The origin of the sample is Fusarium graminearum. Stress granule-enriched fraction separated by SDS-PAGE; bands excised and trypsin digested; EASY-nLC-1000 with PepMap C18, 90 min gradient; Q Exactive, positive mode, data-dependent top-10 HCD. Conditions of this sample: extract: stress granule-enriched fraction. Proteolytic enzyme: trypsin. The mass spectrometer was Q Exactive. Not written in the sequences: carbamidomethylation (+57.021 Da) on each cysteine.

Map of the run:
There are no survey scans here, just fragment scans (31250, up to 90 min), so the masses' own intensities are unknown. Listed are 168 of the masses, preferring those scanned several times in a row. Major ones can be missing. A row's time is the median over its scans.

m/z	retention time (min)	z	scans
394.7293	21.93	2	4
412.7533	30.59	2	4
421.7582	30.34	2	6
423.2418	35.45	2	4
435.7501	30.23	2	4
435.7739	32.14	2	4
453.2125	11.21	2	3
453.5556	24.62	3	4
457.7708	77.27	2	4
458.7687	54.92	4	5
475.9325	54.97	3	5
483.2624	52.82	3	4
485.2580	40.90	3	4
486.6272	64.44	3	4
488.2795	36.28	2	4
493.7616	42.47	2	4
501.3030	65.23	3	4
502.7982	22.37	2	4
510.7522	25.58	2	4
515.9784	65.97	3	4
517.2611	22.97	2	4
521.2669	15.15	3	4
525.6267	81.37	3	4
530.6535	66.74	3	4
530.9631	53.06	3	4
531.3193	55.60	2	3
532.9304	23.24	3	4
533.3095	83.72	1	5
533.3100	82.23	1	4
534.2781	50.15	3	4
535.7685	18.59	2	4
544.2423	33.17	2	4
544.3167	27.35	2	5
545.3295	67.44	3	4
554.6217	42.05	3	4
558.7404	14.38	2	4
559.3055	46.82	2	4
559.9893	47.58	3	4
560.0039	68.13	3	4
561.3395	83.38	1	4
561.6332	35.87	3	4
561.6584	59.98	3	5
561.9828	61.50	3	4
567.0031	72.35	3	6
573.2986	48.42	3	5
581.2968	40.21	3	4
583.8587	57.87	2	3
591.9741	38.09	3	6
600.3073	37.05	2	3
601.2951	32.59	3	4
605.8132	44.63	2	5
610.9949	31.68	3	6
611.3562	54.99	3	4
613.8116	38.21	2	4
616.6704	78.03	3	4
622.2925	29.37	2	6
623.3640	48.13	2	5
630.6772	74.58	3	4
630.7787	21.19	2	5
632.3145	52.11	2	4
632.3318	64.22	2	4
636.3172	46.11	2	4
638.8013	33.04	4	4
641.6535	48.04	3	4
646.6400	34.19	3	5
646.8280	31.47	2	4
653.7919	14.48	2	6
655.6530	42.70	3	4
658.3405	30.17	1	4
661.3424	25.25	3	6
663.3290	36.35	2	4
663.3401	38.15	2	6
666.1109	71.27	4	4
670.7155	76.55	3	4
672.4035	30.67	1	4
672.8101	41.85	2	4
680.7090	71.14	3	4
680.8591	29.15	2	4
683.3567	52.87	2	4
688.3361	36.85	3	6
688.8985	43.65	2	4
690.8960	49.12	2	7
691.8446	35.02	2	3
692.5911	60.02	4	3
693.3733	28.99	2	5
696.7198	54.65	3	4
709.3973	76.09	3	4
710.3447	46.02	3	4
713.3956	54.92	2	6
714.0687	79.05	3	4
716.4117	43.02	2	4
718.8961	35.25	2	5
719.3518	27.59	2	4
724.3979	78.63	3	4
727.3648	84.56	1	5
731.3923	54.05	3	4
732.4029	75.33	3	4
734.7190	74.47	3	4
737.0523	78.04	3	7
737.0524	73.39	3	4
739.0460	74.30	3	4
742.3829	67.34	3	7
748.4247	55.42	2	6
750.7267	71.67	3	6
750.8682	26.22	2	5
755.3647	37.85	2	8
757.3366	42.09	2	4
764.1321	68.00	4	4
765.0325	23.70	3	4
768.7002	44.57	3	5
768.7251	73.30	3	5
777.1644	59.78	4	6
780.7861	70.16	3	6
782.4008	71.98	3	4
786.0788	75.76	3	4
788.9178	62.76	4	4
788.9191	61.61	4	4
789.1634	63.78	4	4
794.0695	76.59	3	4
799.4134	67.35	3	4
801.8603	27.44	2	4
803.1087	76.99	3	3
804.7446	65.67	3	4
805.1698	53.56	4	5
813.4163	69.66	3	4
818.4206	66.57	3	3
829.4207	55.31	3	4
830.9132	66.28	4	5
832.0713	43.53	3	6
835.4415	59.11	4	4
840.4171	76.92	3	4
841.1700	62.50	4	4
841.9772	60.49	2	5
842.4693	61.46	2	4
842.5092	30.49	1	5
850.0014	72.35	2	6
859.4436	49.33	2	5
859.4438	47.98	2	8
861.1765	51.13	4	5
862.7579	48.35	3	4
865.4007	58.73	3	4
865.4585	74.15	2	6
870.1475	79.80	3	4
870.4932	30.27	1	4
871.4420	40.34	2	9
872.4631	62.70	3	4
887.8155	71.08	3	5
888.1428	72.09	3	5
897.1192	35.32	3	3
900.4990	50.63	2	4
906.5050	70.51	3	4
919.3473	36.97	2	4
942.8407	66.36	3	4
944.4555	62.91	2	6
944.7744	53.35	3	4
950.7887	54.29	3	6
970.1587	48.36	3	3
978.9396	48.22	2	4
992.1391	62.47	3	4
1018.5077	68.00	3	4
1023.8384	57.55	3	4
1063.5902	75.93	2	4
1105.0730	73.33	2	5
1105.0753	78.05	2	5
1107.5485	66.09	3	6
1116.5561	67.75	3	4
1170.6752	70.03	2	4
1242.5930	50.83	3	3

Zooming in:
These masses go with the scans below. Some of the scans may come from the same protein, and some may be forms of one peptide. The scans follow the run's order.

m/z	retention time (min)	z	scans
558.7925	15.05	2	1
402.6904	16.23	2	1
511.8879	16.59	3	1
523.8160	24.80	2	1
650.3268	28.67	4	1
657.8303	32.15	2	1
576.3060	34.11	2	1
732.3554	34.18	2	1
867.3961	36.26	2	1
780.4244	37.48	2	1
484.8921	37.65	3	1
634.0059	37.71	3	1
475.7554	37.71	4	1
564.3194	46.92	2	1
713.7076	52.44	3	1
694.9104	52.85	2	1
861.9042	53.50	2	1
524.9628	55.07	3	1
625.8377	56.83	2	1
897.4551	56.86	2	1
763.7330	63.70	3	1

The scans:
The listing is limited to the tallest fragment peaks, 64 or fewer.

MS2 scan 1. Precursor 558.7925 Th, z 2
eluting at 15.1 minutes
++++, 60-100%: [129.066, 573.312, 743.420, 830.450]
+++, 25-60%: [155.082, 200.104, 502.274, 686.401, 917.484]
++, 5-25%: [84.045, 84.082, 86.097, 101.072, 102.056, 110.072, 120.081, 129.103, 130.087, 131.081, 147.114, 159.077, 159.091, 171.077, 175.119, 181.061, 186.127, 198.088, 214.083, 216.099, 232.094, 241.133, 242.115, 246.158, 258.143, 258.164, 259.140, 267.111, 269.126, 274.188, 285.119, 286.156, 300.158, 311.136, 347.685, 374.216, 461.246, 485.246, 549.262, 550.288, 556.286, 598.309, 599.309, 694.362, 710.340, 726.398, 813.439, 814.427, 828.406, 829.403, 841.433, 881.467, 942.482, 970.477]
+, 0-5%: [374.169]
Proposed peptide: AGASSGLAQQAR (very high)
From: Mitochondrial carnitine carrier (FUG_LOCUS187848, A0A2H3FI36, Gibberella zeae)
Explained peaks: 84.045 [immonium Q-NH3], 86.097 [immonium L/I], 101.072 [a2], 129.066 [b2], 131.081 [int(AS-CO)], 159.077 [int(AS)], 175.119 [y1], 198.088 [int(GAS-H2O)], 200.104 [b3], 214.083 [int(SSG-H2O)], 216.099 [int(GAS)], 232.094 [int(SSG)], 246.158 [y2], 269.126 [b4-H2O], 374.169 [b5], 374.216 [y3], 485.246 [y4-NH3], 502.274 [y4], 556.286 [y5-NH3], 573.312 [y5], 686.401 [y6], 726.398 [y7-NH3], 743.420 [y7], 830.450 [y8], 917.484 [y9]

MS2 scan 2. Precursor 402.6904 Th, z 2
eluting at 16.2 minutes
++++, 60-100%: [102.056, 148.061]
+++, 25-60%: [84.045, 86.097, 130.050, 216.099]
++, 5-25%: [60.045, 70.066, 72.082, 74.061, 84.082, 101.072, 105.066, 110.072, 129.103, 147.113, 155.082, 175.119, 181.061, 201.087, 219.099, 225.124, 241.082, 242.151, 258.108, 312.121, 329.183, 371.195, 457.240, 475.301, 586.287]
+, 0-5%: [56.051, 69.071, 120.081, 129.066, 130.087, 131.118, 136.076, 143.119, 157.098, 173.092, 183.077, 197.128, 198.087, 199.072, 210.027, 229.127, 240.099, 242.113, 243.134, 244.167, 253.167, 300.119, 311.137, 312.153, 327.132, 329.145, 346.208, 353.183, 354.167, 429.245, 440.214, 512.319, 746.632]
Proposed peptide: no peptide assigned

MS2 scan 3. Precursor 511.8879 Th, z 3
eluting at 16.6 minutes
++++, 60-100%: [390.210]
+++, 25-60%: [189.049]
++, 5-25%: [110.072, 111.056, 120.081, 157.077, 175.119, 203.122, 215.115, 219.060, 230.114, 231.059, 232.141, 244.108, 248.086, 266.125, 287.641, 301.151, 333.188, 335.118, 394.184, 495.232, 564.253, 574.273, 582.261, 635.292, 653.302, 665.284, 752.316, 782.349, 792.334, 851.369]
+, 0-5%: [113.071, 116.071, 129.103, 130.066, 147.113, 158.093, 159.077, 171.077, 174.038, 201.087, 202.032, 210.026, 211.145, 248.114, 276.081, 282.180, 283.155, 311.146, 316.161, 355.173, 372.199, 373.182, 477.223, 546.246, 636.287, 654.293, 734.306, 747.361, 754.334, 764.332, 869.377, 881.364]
Proposed peptide: unknown

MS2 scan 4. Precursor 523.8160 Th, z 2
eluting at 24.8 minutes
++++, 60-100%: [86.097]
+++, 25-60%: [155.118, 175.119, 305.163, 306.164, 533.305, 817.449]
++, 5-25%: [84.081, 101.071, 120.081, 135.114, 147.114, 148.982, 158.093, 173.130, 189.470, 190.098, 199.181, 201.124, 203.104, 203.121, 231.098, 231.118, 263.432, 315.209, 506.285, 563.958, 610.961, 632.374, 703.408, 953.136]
Proposed peptide: not identified

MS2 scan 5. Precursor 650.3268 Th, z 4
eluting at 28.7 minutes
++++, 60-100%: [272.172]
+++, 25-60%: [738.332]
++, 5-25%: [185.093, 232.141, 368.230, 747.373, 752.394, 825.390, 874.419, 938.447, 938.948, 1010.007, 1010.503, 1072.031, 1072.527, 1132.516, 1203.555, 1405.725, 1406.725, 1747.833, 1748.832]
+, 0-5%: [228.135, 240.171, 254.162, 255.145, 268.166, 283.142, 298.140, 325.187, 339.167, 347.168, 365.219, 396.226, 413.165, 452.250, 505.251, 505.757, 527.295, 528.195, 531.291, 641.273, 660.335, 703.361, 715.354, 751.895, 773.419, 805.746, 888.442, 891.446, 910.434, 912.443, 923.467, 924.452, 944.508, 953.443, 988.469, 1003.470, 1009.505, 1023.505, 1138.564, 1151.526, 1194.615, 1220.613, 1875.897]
Proposed peptide: SPPGIGAPGSSRPQDGKPPGLEEDPR (high)
From: Uncharacterized protein (FUG_LOCUS89366, A0A4V6J857, Gibberella zeae)
Explained peaks: 185.093 [b2], 228.135 [int(GIG)], 254.162 [y2-H2O], 255.145 [y2-NH3], 268.166 [int(PGI)], 272.172 [y2], 283.142 [int(GAPG)], 325.187 [int(PGIG)], 339.167 [b4], 365.219 [int(PPGI)], 396.226 [int(PGIGA)], 452.250 [b5], 505.251 [y9^2], 912.443 [y8], 924.452 [y17-NH3^2], 1009.505 [y9], 1010.007 [y19^2], 1194.615 [y11]

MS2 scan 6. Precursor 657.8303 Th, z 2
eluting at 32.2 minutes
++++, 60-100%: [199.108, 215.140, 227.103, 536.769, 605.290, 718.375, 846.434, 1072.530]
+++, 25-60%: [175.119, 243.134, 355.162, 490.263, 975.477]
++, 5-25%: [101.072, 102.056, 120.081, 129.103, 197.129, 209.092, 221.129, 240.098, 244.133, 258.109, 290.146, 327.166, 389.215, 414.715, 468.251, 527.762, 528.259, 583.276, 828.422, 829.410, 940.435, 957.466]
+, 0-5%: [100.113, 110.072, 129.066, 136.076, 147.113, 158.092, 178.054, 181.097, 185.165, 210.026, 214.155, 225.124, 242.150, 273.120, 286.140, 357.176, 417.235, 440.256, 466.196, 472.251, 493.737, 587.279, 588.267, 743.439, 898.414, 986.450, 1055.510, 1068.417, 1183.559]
Proposed peptide: LEPEQLDTVDR (very high)
From: Uncharacterized protein (FUG_LOCUS89366, A0A4V6J857, Gibberella zeae)
Explained peaks: 101.072 [immonium Q], 102.056 [immonium E], 158.092 [y1-NH3], 175.119 [y1], 199.108 [int(EP-CO)], 209.092 [int(EP-H2O)], 214.155 [int(QL-CO)], 215.140 [a2], 225.124 [b2-H2O], 227.103 [int(EP)], 240.098 [int(EQ-H2O)], 242.150 [int(QL)], 243.134 [b2], 258.109 [int(EQ)], 273.120 [y2-NH3], 290.146 [y2], 355.162 [int(PEQ)], 357.176 [int(QLD)], 389.215 [y3], 414.715 [y7-H2O^2], 472.251 [y4-H2O], 490.263 [y4], 527.762 [y9-H2O^2], 528.259 [y9-NH3^2], 536.769 [y9^2], 583.276 [int(PEQLD)], 587.279 [y5-H2O], 588.267 [y5-NH3], 605.290 [y5], 718.375 [y6], 828.422 [y7-H2O], 829.410 [y7-NH3], 846.434 [y7], 957.466 [y8-H2O], 975.477 [y8], 1055.510 [y9-NH3], 1072.530 [y9], 1183.559 [y10-H2O]

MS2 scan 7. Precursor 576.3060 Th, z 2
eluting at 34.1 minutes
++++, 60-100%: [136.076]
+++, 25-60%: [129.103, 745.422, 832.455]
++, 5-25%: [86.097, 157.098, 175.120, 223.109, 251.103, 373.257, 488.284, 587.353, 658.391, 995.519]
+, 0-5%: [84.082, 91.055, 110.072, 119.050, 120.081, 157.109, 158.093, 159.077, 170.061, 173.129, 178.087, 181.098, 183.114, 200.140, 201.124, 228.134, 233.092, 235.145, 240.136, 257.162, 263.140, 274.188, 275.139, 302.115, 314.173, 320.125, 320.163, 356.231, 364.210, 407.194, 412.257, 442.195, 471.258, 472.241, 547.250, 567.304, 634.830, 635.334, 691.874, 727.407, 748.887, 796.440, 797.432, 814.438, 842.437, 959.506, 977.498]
Proposed peptide: GVYSSAVDVVR (very high)
From: Mitochondrial carnitine carrier (FUG_LOCUS187848, A0A2H3FI36, Gibberella zeae)
Explained peaks: 129.103 [a2], 136.076 [immonium Y], 157.098 [b2], 157.109 [y1-H2O], 158.093 [y1-NH3], 159.077 [int(SA)], 175.120 [y1], 223.109 [int(YS-CO)], 233.092 [int(YS-H2O)], 235.145 [int(VY-CO)], 251.103 [int(YS)], 257.162 [y2-NH3], 263.140 [int(VY)], 274.188 [y2], 314.173 [int(VDV)], 320.163 [b3], 356.231 [y3-NH3], 364.210 [y7-H2O^2], 373.257 [y3], 407.194 [b4], 471.258 [y4-NH3], 488.284 [y4], 547.250 [b6-H2O], 567.304 [precursor-H2O^2], 587.353 [y5], 658.391 [y6], 727.407 [y7-H2O], 745.422 [y7], 814.438 [y8-H2O], 832.455 [y8], 977.498 [b10], 995.519 [y9]

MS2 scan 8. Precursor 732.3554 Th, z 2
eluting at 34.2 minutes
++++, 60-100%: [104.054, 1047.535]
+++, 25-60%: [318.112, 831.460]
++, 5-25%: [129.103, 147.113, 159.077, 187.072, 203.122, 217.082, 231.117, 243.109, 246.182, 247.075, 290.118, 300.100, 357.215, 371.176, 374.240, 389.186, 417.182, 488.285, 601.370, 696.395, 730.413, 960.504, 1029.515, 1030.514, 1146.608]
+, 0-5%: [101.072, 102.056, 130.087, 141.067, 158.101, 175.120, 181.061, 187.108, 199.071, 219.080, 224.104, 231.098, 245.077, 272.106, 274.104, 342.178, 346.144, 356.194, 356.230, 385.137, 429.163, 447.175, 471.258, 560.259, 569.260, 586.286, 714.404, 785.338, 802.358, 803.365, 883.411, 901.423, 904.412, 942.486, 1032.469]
Proposed peptide: ADMVSETELNQVK (very high)
From: Uncharacterized protein (FUG_LOCUS89366, A0A4V6J857, Gibberella zeae)
Explained peaks: 101.072 [immonium Q], 102.056 [immonium E], 104.054 [immonium M], 129.103 [y1-H2O], 130.087 [y1-NH3], 147.113 [y1], 159.077 [a2], 187.072 [b2], 187.108 [int(VS)], 199.071 [int(SE-H2O)], 203.122 [int(MV-CO)], 217.082 [int(SE)], 219.080 [int(DM-CO)], 231.098 [int(ET)], 231.117 [int(MV)], 243.109 [int(NQ)], 246.182 [y2], 247.075 [int(DM)], 290.118 [a3], 300.100 [b3-H2O], 318.112 [b3], 342.178 [int(NQV)], 346.144 [int(DMV)], 356.194 [int(LNQ)], 356.230 [y3-H2O], 357.215 [y3-NH3], 374.240 [y3], 389.186 [a4], 417.182 [b4], 447.175 [int(SETE)], 471.258 [y4-NH3], 488.285 [y4], 601.370 [y5], 730.413 [y6], 831.460 [y7], 942.486 [y8-H2O], 960.504 [y8], 1030.514 [y9-NH3], 1047.535 [y9], 1146.608 [y10]

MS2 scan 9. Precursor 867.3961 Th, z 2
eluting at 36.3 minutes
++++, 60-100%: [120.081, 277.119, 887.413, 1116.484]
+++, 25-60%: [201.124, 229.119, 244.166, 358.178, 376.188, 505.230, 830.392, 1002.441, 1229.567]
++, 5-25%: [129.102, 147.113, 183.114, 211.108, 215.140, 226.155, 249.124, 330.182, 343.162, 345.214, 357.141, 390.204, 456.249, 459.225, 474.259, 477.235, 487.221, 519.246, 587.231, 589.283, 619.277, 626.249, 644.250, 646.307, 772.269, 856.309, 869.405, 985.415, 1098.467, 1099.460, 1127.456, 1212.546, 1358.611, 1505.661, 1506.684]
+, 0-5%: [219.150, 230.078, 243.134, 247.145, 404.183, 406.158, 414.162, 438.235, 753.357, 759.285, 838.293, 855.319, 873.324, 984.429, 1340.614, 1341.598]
Proposed peptide: EVFEINDGPSGDETPK (very high)
From: Uncharacterized protein (FUG_LOCUS89366, A0A4V6J857, Gibberella zeae)
Explained peaks: 120.081 [immonium F], 129.102 [y1-H2O], 147.113 [y1], 201.124 [a2], 211.108 [b2-H2O], 215.140 [int(EI-CO)], 219.150 [int(VF-CO)], 226.155 [y2-H2O], 229.119 [b2], 230.078 [int(ND)], 243.134 [int(EI)], 244.166 [y2], 247.145 [int(VF)], 249.124 [int(FE-CO)], 277.119 [int(FE)], 343.162 [int(IND)], 345.214 [y3], 357.141 [int(DGPS)], 358.178 [b3-H2O], 376.188 [b3], 390.204 [int(FEI)], 456.249 [y4-H2O], 474.259 [y4], 477.235 [a4], 487.221 [b4-H2O], 505.230 [b4], 587.231 [int(PSGDET)], 589.283 [y5], 646.307 [y6], 830.392 [y8], 869.405 [y9-H2O], 887.413 [y9], 984.429 [b9-NH3], 985.415 [y10-NH3], 1002.441 [y10], 1098.467 [y11-H2O], 1099.460 [y11-NH3], 1116.484 [y11], 1212.546 [y12-NH3], 1229.567 [y12], 1358.611 [y13]

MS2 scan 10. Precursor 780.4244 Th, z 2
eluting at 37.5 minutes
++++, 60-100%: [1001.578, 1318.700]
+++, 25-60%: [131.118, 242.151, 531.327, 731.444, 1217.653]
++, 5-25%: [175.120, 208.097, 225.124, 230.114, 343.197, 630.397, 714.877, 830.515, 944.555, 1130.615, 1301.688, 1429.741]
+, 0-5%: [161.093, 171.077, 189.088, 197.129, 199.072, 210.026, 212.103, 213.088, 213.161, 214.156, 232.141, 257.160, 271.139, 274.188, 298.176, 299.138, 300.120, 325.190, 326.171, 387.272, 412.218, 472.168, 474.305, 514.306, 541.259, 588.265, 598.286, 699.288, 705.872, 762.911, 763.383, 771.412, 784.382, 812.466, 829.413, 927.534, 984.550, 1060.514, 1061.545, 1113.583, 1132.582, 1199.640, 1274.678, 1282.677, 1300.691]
Proposed peptide: LQTSEGNVTVGSIVR (very high)
From: Mitochondrial carnitine carrier (FUG_LOCUS187848, A0A2H3FI36, Gibberella zeae)
Explained peaks: 161.093 [int(TS-CO)], 171.077 [int(TS-H2O)], 175.120 [y1], 189.088 [int(TS)], 212.103 [int(QT-H2O)], 213.161 [int(IV)], 214.156 [a2], 225.124 [b2-NH3], 230.114 [int(QT)], 242.151 [b2], 257.160 [y2-NH3], 271.139 [int(GNV)], 274.188 [y2], 325.190 [b3-H2O], 326.171 [b3-NH3], 343.197 [b3], 387.272 [y3], 412.218 [b4-H2O], 474.305 [y4], 531.327 [y5], 541.259 [b5-H2O], 598.286 [b6-H2O], 630.397 [y6], 714.877 [y14-H2O^2], 731.444 [y7], 829.413 [b8], 830.515 [y8], 927.534 [y9-NH3], 944.555 [y9], 984.550 [y10-NH3], 1001.578 [y10], 1130.615 [y11], 1199.640 [y12-H2O], 1217.653 [y12], 1300.691 [y13-H2O], 1301.688 [y13-H2O M+1], 1318.700 [y13], 1429.741 [y14-NH3]

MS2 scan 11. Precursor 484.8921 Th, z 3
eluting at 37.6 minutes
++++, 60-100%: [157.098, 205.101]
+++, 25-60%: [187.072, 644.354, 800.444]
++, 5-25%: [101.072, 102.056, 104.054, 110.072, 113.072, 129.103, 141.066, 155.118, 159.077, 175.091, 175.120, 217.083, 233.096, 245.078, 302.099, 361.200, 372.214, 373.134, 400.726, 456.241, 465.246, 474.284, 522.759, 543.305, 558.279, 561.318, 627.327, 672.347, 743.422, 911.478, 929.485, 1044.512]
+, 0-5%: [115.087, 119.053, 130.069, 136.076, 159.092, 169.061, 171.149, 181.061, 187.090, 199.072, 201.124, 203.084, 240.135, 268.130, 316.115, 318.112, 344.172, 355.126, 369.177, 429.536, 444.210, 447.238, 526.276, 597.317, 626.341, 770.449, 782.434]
Proposed peptide: unassigned

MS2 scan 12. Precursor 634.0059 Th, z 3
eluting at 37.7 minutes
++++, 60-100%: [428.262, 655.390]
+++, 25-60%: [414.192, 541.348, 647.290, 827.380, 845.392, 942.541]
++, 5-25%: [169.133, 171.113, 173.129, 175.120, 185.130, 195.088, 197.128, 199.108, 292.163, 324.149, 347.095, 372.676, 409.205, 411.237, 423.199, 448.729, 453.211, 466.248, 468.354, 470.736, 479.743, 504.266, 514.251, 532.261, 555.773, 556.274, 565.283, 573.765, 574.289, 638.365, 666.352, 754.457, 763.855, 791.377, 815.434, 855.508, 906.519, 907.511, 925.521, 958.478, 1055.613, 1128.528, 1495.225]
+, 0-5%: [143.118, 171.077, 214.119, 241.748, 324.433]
Proposed peptide: GHSHLDPTISTVNIPVGR (very high)
From: Uncharacterized protein (FUG_LOCUS89366, A0A4V6J857, Gibberella zeae)
Explained peaks: 169.133 [int(PV-CO)], 171.113 [int(PT-CO)], 175.120 [y1], 195.088 [b2], 197.128 [int(PV)], 199.108 [int(PT)], 214.119 [int(VN)], 324.149 [b6^2], 372.676 [b7^2], 411.237 [y4-NH3], 414.192 [b8-H2O^2], 423.199 [b8^2], 428.262 [y4], 453.211 [int(SHLD)], 470.736 [b9-H2O^2], 479.743 [b9^2], 504.266 [a5], 514.251 [b5-H2O], 532.261 [b5], 541.348 [y5], 638.365 [y6-NH3], 647.290 [b6], 655.390 [y6], 754.457 [y7], 827.380 [b8-H2O], 845.392 [b8], 855.508 [y8], 925.521 [y9-NH3], 942.541 [y9], 958.478 [b9], 1055.613 [y10]

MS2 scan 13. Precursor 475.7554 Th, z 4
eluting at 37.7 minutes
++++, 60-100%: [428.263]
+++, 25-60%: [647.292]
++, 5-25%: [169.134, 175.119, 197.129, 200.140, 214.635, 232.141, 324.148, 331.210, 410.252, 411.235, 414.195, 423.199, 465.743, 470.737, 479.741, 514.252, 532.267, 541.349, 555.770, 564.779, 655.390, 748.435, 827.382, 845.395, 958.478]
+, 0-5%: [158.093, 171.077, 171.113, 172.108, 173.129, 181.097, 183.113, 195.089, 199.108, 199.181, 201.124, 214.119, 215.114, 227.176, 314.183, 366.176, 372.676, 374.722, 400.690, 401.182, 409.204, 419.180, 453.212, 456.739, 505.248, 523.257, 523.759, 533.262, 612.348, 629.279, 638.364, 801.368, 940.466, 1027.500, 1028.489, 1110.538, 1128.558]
The same neutral mass as scan 12, at another charge and at about the same time. Recurring here: that scan's b8, b8^2, b9, b9^2, y1, y4, y5 and y6.
Proposed peptide: GHSHLDPTISTVNIPVGR (very high)
From: Uncharacterized protein (FUG_LOCUS89366, A0A4V6J857, Gibberella zeae)
Explained peaks: 158.093 [y1-NH3], 169.134 [int(PV-CO)], 171.113 [int(PT-CO)], 173.129 [int(IS-CO)], 175.119 [y1], 181.097 [int(PT-H2O)], 183.113 [int(IS-H2O)], 195.089 [b2], 197.129 [int(PV)], 199.108 [int(PT)], 201.124 [int(IS)], 214.119 [int(VN)], 214.635 [y4^2], 215.114 [y2-NH3], 232.141 [y2], 314.183 [y3-NH3], 324.148 [b6^2], 331.210 [y3], 366.176 [int(HLD)], 372.676 [b7^2], 410.252 [y4-H2O], 411.235 [y4-NH3], 414.195 [b8-H2O^2], 419.180 [b4], 423.199 [b8^2], 428.263 [y4], 453.212 [int(SHLD)], 470.737 [b9-H2O^2], 479.741 [b9^2], 514.252 [b5-H2O], 523.257 [b10^2], 523.759 [b10^2 M+1], 532.267 [b5], 541.349 [y5], 564.779 [b11-H2O^2], 629.279 [b6-H2O], 638.364 [y6-NH3], 647.292 [b6], 655.390 [y6], 827.382 [b8-H2O], 845.395 [b8], 940.466 [b9-H2O], 958.478 [b9], 1027.500 [b10-H2O]

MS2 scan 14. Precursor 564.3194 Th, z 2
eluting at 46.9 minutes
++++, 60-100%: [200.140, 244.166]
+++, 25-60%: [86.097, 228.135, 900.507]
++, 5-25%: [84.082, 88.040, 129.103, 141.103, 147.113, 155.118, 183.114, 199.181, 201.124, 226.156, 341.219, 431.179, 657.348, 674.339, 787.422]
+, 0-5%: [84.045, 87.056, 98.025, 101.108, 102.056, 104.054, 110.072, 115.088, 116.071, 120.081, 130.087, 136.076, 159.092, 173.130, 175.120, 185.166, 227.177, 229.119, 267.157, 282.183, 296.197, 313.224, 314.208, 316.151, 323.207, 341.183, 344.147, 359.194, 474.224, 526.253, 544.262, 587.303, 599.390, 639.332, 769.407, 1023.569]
Proposed peptide: NILLSLDDPK (very high)
From: Uncharacterized protein (FUG_LOCUS89366, A0A4V6J857, Gibberella zeae)
Explained peaks: 84.082 [immonium K-NH3], 86.097 [immonium L/I], 87.056 [a1], 88.040 [immonium D], 101.108 [immonium K], 129.103 [y1-H2O], 130.087 [y1-NH3], 147.113 [y1], 173.130 [int(LS-CO)], 183.114 [int(LS-H2O)], 199.181 [int(IL-CO)], 200.140 [a2], 201.124 [int(LS)], 226.156 [y2-H2O], 227.177 [int(IL)], 228.135 [b2], 229.119 [int(LD)], 244.166 [y2], 296.197 [int(LLS-H2O)], 313.224 [a3], 314.208 [int(LLS)], 316.151 [int(SLD)], 323.207 [b3-H2O], 341.183 [y3-H2O], 341.219 [b3], 344.147 [int(LDD)], 359.194 [y3], 431.179 [int(SLDD)], 474.224 [y4], 587.303 [y5], 674.339 [y6], 769.407 [y7-H2O], 787.422 [y7], 900.507 [y8]

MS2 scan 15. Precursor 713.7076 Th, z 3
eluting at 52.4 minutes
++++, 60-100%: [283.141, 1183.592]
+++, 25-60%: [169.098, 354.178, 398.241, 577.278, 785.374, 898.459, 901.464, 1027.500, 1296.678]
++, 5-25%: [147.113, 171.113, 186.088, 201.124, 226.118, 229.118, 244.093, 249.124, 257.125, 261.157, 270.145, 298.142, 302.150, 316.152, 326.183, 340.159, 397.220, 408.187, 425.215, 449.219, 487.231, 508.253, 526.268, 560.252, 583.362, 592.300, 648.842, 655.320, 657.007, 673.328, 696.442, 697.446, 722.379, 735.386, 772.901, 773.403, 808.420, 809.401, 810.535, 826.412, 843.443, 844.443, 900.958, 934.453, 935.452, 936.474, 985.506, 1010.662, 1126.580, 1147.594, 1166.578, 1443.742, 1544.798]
Proposed peptide: AVPANAATFLGVELAHQGMNK (very high)
From: Mitochondrial carnitine carrier (FUG_LOCUS187848, A0A2H3FI36, Gibberella zeae)
Explained peaks: 147.113 [y1], 169.098 [int(PA)], 171.113 [b2], 186.088 [int(AN)], 201.124 [int(VE-CO)], 229.118 [int(VE)], 249.124 [int(TF)], 257.125 [int(ANA)], 261.157 [y2], 283.141 [int(PAN)], 354.178 [int(PANA)], 425.215 [int(PANAA)], 449.219 [y4], 560.252 [y5-NH3], 577.278 [y5], 592.300 [y11^2], 648.842 [y12^2], 657.007 [y19^3], 722.379 [y13^2], 772.901 [y14^2], 773.403 [b16-NH3^2], 785.374 [y7], 808.420 [y15^2], 826.412 [b9-NH3], 843.443 [b9], 898.459 [y8], 900.958 [y17^2], 901.464 [y17^2 M+1], 936.474 [y18^2], 1027.500 [y9], 1126.580 [y10], 1183.592 [y11], 1296.678 [y12], 1443.742 [y13], 1544.798 [y14]
Apparently also in the isolation window: ESVVSLILGKPPGK, 2+, precursor 712.43. Ions: 316.152 [b3], 398.241 [y4], 583.362 [y6], 696.442 [y7]

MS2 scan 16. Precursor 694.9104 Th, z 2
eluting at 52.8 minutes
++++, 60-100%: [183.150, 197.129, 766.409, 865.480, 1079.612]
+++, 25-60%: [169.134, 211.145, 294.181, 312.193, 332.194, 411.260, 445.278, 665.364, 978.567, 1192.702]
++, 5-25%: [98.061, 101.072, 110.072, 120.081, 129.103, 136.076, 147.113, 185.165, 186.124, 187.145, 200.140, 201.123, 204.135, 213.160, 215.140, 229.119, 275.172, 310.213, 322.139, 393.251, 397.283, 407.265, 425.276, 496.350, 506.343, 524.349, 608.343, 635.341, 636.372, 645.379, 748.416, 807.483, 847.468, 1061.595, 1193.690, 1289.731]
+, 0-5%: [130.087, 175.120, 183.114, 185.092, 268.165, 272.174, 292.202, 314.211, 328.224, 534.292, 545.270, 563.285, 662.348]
Proposed peptide: VPITIVTGYLGAGK (very high)
From: Uncharacterized protein (FUG_LOCUS89366, A0A4V6J857, Gibberella zeae)
Explained peaks: 129.103 [y1-H2O], 130.087 [y1-NH3], 136.076 [immonium Y], 147.113 [y1], 169.134 [a2], 183.114 [int(VT-H2O)], 183.150 [int(PI-CO)], 185.165 [int(IV-CO)], 186.124 [y2-H2O], 187.145 [int(IT-CO)], 197.129 [b2], 201.123 [int(VT)], 204.135 [y2], 211.145 [int(PI)], 213.160 [int(IV)], 215.140 [int(IT)], 275.172 [y3], 292.202 [b3-H2O], 294.181 [int(PIT-H2O)], 310.213 [b3], 312.193 [int(PIT)], 314.211 [int(TIV)], 322.139 [int(TGY)], 328.224 [int(ITI)], 332.194 [y4], 393.251 [b4-H2O], 411.260 [b4], 425.276 [int(PITI)], 445.278 [y5], 496.350 [a5], 524.349 [b5], 608.343 [y6], 636.372 [y13-H2O^2], 645.379 [y13^2], 665.364 [y7], 766.409 [y8], 847.468 [y9-H2O], 865.480 [y9], 978.567 [y10], 1061.595 [y11-H2O], 1079.612 [y11], 1192.702 [y12]

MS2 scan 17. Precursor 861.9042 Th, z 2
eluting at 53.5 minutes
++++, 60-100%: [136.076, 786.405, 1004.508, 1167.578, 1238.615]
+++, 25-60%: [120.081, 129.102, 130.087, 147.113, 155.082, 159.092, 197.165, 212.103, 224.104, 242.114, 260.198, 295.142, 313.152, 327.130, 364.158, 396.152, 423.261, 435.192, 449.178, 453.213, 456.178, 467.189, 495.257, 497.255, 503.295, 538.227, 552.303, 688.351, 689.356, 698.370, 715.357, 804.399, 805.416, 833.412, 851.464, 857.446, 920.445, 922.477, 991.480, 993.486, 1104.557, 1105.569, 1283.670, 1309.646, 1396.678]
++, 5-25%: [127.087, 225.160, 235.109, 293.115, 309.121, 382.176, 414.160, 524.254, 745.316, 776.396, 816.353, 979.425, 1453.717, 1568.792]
Proposed peptide: DGPGSAAYFAAYEYIK (very high)
From: Mitochondrial carnitine carrier (FUG_LOCUS187848, A0A2H3FI36, Gibberella zeae)
Explained peaks: 120.081 [immonium F], 127.087 [int(GP-CO)], 129.102 [y1-H2O], 130.087 [y1-NH3], 136.076 [immonium Y], 147.113 [y1], 155.082 [int(GP)], 212.103 [int(GPG)], 235.109 [int(AY)], 242.114 [a3], 260.198 [y2], 293.115 [int(YE)], 309.121 [b4-H2O], 313.152 [int(PGSA)], 327.130 [b4], 382.176 [int(AYF)], 396.152 [b5-H2O], 414.160 [b5], 423.261 [y3], 435.192 [int(AAYE)], 453.213 [int(AAYF)], 456.178 [int(YEY)], 467.189 [b6-H2O], 538.227 [b7-H2O], 552.303 [y4], 715.357 [y5], 786.405 [y6], 804.399 [y15^2], 857.446 [y7], 1004.508 [y8], 1167.578 [y9], 1238.615 [y10], 1309.646 [y11], 1396.678 [y12], 1453.717 [y13]

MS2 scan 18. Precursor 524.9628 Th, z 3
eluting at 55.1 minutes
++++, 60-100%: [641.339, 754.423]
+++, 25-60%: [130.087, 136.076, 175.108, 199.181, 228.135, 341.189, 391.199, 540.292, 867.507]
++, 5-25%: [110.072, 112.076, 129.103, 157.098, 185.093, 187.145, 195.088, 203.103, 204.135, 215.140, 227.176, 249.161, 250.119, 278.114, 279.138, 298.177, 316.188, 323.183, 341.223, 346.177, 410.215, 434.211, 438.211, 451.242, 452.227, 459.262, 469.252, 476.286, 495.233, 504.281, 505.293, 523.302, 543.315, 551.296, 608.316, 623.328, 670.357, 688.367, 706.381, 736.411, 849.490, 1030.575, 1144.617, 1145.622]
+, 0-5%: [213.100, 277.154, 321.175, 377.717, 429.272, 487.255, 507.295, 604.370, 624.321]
Proposed peptide: TTLLNYILTAQHGK (very high)
From: Uncharacterized protein (FUG_LOCUS89366, A0A4V6J857, Gibberella zeae)
Explained peaks: 110.072 [immonium H], 129.103 [y1-H2O], 130.087 [y1-NH3], 136.076 [immonium Y], 175.108 [a2], 185.093 [b2-H2O], 187.145 [int(TL-CO)], 195.088 [int(HG)], 199.181 [int(LL-CO)], 203.103 [b2], 204.135 [y2], 215.140 [int(TL)], 227.176 [int(LL)], 228.135 [int(LN)], 249.161 [int(YI-CO)], 250.119 [int(NY-CO)], 277.154 [int(YI)], 278.114 [int(NY)], 298.177 [b3-H2O], 316.188 [b3], 321.175 [y6^2], 323.183 [y3-H2O], 377.717 [y7^2], 391.199 [int(LNY)], 429.272 [b4], 438.211 [int(TAQH)], 451.242 [y4-H2O], 452.227 [y4-NH3], 469.252 [y4], 504.281 [int(LLNY)], 540.292 [y5], 543.315 [b5], 623.328 [y6-H2O], 641.339 [y6], 688.367 [b6-H2O], 706.381 [b6], 736.411 [y13^2], 754.423 [y7], 849.490 [y8-H2O], 867.507 [y8], 1030.575 [y9], 1144.617 [y10], 1145.622 [y10 M+1]

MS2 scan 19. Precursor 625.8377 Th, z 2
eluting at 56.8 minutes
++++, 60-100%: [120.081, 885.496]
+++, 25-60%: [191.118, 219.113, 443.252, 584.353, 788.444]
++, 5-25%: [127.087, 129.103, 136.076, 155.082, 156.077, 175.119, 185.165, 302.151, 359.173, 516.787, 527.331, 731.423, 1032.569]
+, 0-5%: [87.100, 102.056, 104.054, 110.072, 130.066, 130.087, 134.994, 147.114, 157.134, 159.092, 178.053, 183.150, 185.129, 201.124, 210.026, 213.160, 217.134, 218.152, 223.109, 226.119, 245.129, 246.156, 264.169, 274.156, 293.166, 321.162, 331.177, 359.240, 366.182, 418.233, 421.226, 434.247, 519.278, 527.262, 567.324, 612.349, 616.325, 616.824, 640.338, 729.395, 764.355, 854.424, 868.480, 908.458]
Proposed peptide: AFFPGFGPALAR (very high)
From: Mitochondrial carnitine carrier (FUG_LOCUS187848, A0A2H3FI36, Gibberella zeae)
Explained peaks: 120.081 [immonium F], 127.087 [int(PG-CO)], 155.082 [int(PG)], 157.134 [int(AL-CO)], 175.119 [y1], 185.129 [int(AL)], 191.118 [a2], 217.134 [int(FP-CO)], 219.113 [b2], 226.119 [int(GPA)], 245.129 [int(FP)], 246.156 [y2], 302.151 [int(FPG)], 359.173 [int(PGFG)], 359.240 [y3], 366.182 [b3], 443.252 [y9^2], 516.787 [y10^2], 527.262 [int(PGFGPA)], 527.331 [y5], 567.324 [y6-NH3], 584.353 [y6], 731.423 [y7], 788.444 [y8], 885.496 [y9], 1032.569 [y10]

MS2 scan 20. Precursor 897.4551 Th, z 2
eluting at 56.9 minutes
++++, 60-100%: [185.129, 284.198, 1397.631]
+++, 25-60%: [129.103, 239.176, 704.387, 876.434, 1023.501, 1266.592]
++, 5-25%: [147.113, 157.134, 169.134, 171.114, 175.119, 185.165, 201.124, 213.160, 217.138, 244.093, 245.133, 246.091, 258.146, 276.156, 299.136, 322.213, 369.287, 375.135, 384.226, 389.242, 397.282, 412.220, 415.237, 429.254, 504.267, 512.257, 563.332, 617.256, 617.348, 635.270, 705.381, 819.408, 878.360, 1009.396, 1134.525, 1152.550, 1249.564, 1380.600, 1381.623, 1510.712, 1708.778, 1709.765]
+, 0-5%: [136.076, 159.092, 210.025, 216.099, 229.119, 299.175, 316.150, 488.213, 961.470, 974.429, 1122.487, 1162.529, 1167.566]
Proposed peptide: IAVIMNEFGDSLDIEK (very high)
From: Uncharacterized protein (FUG_LOCUS89366, A0A4V6J857, Gibberella zeae)
Explained peaks: 129.103 [y1-H2O], 147.113 [y1], 157.134 [a2], 171.114 [int(AV)], 185.129 [b2], 185.165 [int(VI-CO)], 201.124 [int(SL)], 213.160 [int(VI)], 216.099 [int(NE-CO)], 217.138 [int(IM-CO)], 229.119 [int(LD)], 244.093 [int(NE)], 245.133 [int(IM)], 246.091 [int(MN)], 258.146 [y2-H2O], 276.156 [y2], 284.198 [b3], 316.150 [int(DSL)], 369.287 [a4], 375.135 [int(MNE)], 389.242 [y3], 397.282 [b4], 415.237 [int(AVIM)], 504.267 [y4], 512.257 [y9^2], 617.348 [y5], 704.387 [y6], 819.408 [y7], 876.434 [y8], 1023.501 [y9], 1134.525 [y10-H2O], 1152.550 [y10], 1249.564 [y11-NH3], 1266.592 [y11], 1380.600 [y12-NH3], 1397.631 [y12], 1510.712 [y13]

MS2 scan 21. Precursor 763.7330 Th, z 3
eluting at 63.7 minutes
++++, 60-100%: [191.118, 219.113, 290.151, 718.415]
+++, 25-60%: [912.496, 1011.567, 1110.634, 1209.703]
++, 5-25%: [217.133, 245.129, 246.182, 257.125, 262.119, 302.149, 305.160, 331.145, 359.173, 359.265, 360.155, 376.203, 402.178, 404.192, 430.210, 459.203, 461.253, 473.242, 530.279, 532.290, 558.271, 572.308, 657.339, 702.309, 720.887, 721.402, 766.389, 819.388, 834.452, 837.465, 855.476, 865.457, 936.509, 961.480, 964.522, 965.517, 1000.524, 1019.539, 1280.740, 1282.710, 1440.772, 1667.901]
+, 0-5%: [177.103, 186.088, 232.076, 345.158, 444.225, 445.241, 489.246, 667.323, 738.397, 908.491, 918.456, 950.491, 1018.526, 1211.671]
Proposed peptide: AFAAGGFGGLCAVVVGHPFDLVK (very high)
From: Mitochondrial carnitine carrier (FUG_LOCUS187848, A0A2H3FI36, Gibberella zeae)
Explained peaks: 186.088 [int(AGG)], 191.118 [a2], 217.133 [int(PF-CO)], 219.113 [b2], 232.076 [int(CA)], 245.129 [int(PF)], 246.182 [y2], 257.125 [int(AAGG)], 262.119 [int(GGF)], 290.151 [b3], 331.145 [int(GLC)], 345.158 [int(LCA)], 359.265 [y3], 360.155 [int(PFD)], 430.210 [int(CAVV)], 444.225 [int(LCAV)], 473.242 [int(PFDL)], 572.308 [int(PFDLV)], 718.415 [y6], 720.887 [y13^2], 834.452 [y16^2], 837.465 [y7-H2O], 855.476 [y7], 912.496 [y8], 1000.524 [y20^2], 1011.567 [y9], 1110.634 [y10], 1209.703 [y11], 1280.740 [y12], 1440.772 [y13], 1667.901 [y16]

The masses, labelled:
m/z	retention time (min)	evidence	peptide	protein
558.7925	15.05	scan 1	AGASSGLAQQAR	Mitochondrial carnitine carrier (A0A2H3FI36)
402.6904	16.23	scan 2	unlabelled	-
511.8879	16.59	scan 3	unlabelled	-
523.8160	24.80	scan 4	unlabelled	-
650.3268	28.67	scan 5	SPPGIGAPGSSRPQDGKPPGLEEDPR	Uncharacterized protein (A0A4V6J857)
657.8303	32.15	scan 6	LEPEQLDTVDR	Uncharacterized protein (A0A4V6J857)
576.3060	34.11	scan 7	GVYSSAVDVVR	Mitochondrial carnitine carrier (A0A2H3FI36)
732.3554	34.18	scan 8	ADMVSETELNQVK	Uncharacterized protein (A0A4V6J857)
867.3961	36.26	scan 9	EVFEINDGPSGDETPK	Uncharacterized protein (A0A4V6J857)
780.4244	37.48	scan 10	LQTSEGNVTVGSIVR	Mitochondrial carnitine carrier (A0A2H3FI36)
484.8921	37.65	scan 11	unlabelled	-
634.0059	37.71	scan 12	GHSHLDPTISTVNIPVGR	Uncharacterized protein (A0A4V6J857)
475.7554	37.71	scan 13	GHSHLDPTISTVNIPVGR	Uncharacterized protein (A0A4V6J857)
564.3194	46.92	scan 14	NILLSLDDPK	Uncharacterized protein (A0A4V6J857)
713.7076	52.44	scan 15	AVPANAATFLGVELAHQGMNK	Mitochondrial carnitine carrier (A0A2H3FI36)
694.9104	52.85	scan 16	VPITIVTGYLGAGK	Uncharacterized protein (A0A4V6J857)
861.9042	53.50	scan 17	DGPGSAAYFAAYEYIK	Mitochondrial carnitine carrier (A0A2H3FI36)
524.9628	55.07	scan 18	TTLLNYILTAQHGK	Uncharacterized protein (A0A4V6J857)
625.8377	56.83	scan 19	AFFPGFGPALAR	Mitochondrial carnitine carrier (A0A2H3FI36)
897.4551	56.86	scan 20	IAVIMNEFGDSLDIEK	Uncharacterized protein (A0A4V6J857)
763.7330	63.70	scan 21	AFAAGGFGGLCAVVVGHPFDLVK	Mitochondrial carnitine carrier (A0A2H3FI36)

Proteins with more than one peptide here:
- Scans 1, 7, 10, 15, 17, 19 and 21: 7 peptides of Mitochondrial carnitine carrier (FUG_LOCUS187848, A0A2H3FI36, Gibberella zeae). These scans cover residues 34-68, 77-87, 215-230, 277-291 and 301-333 of its 336 residues.
- Scans 5, 6, 8, 9, 12, 13, 14, 16, 18 and 20: 9 peptides of Uncharacterized protein (FUG_LOCUS89366, A0A4V6J857, Gibberella zeae). These scans cover residues 27-54, 56-71, 158-167, 200-212, 257-285, 329-344 and 669-694 of its 919 residues.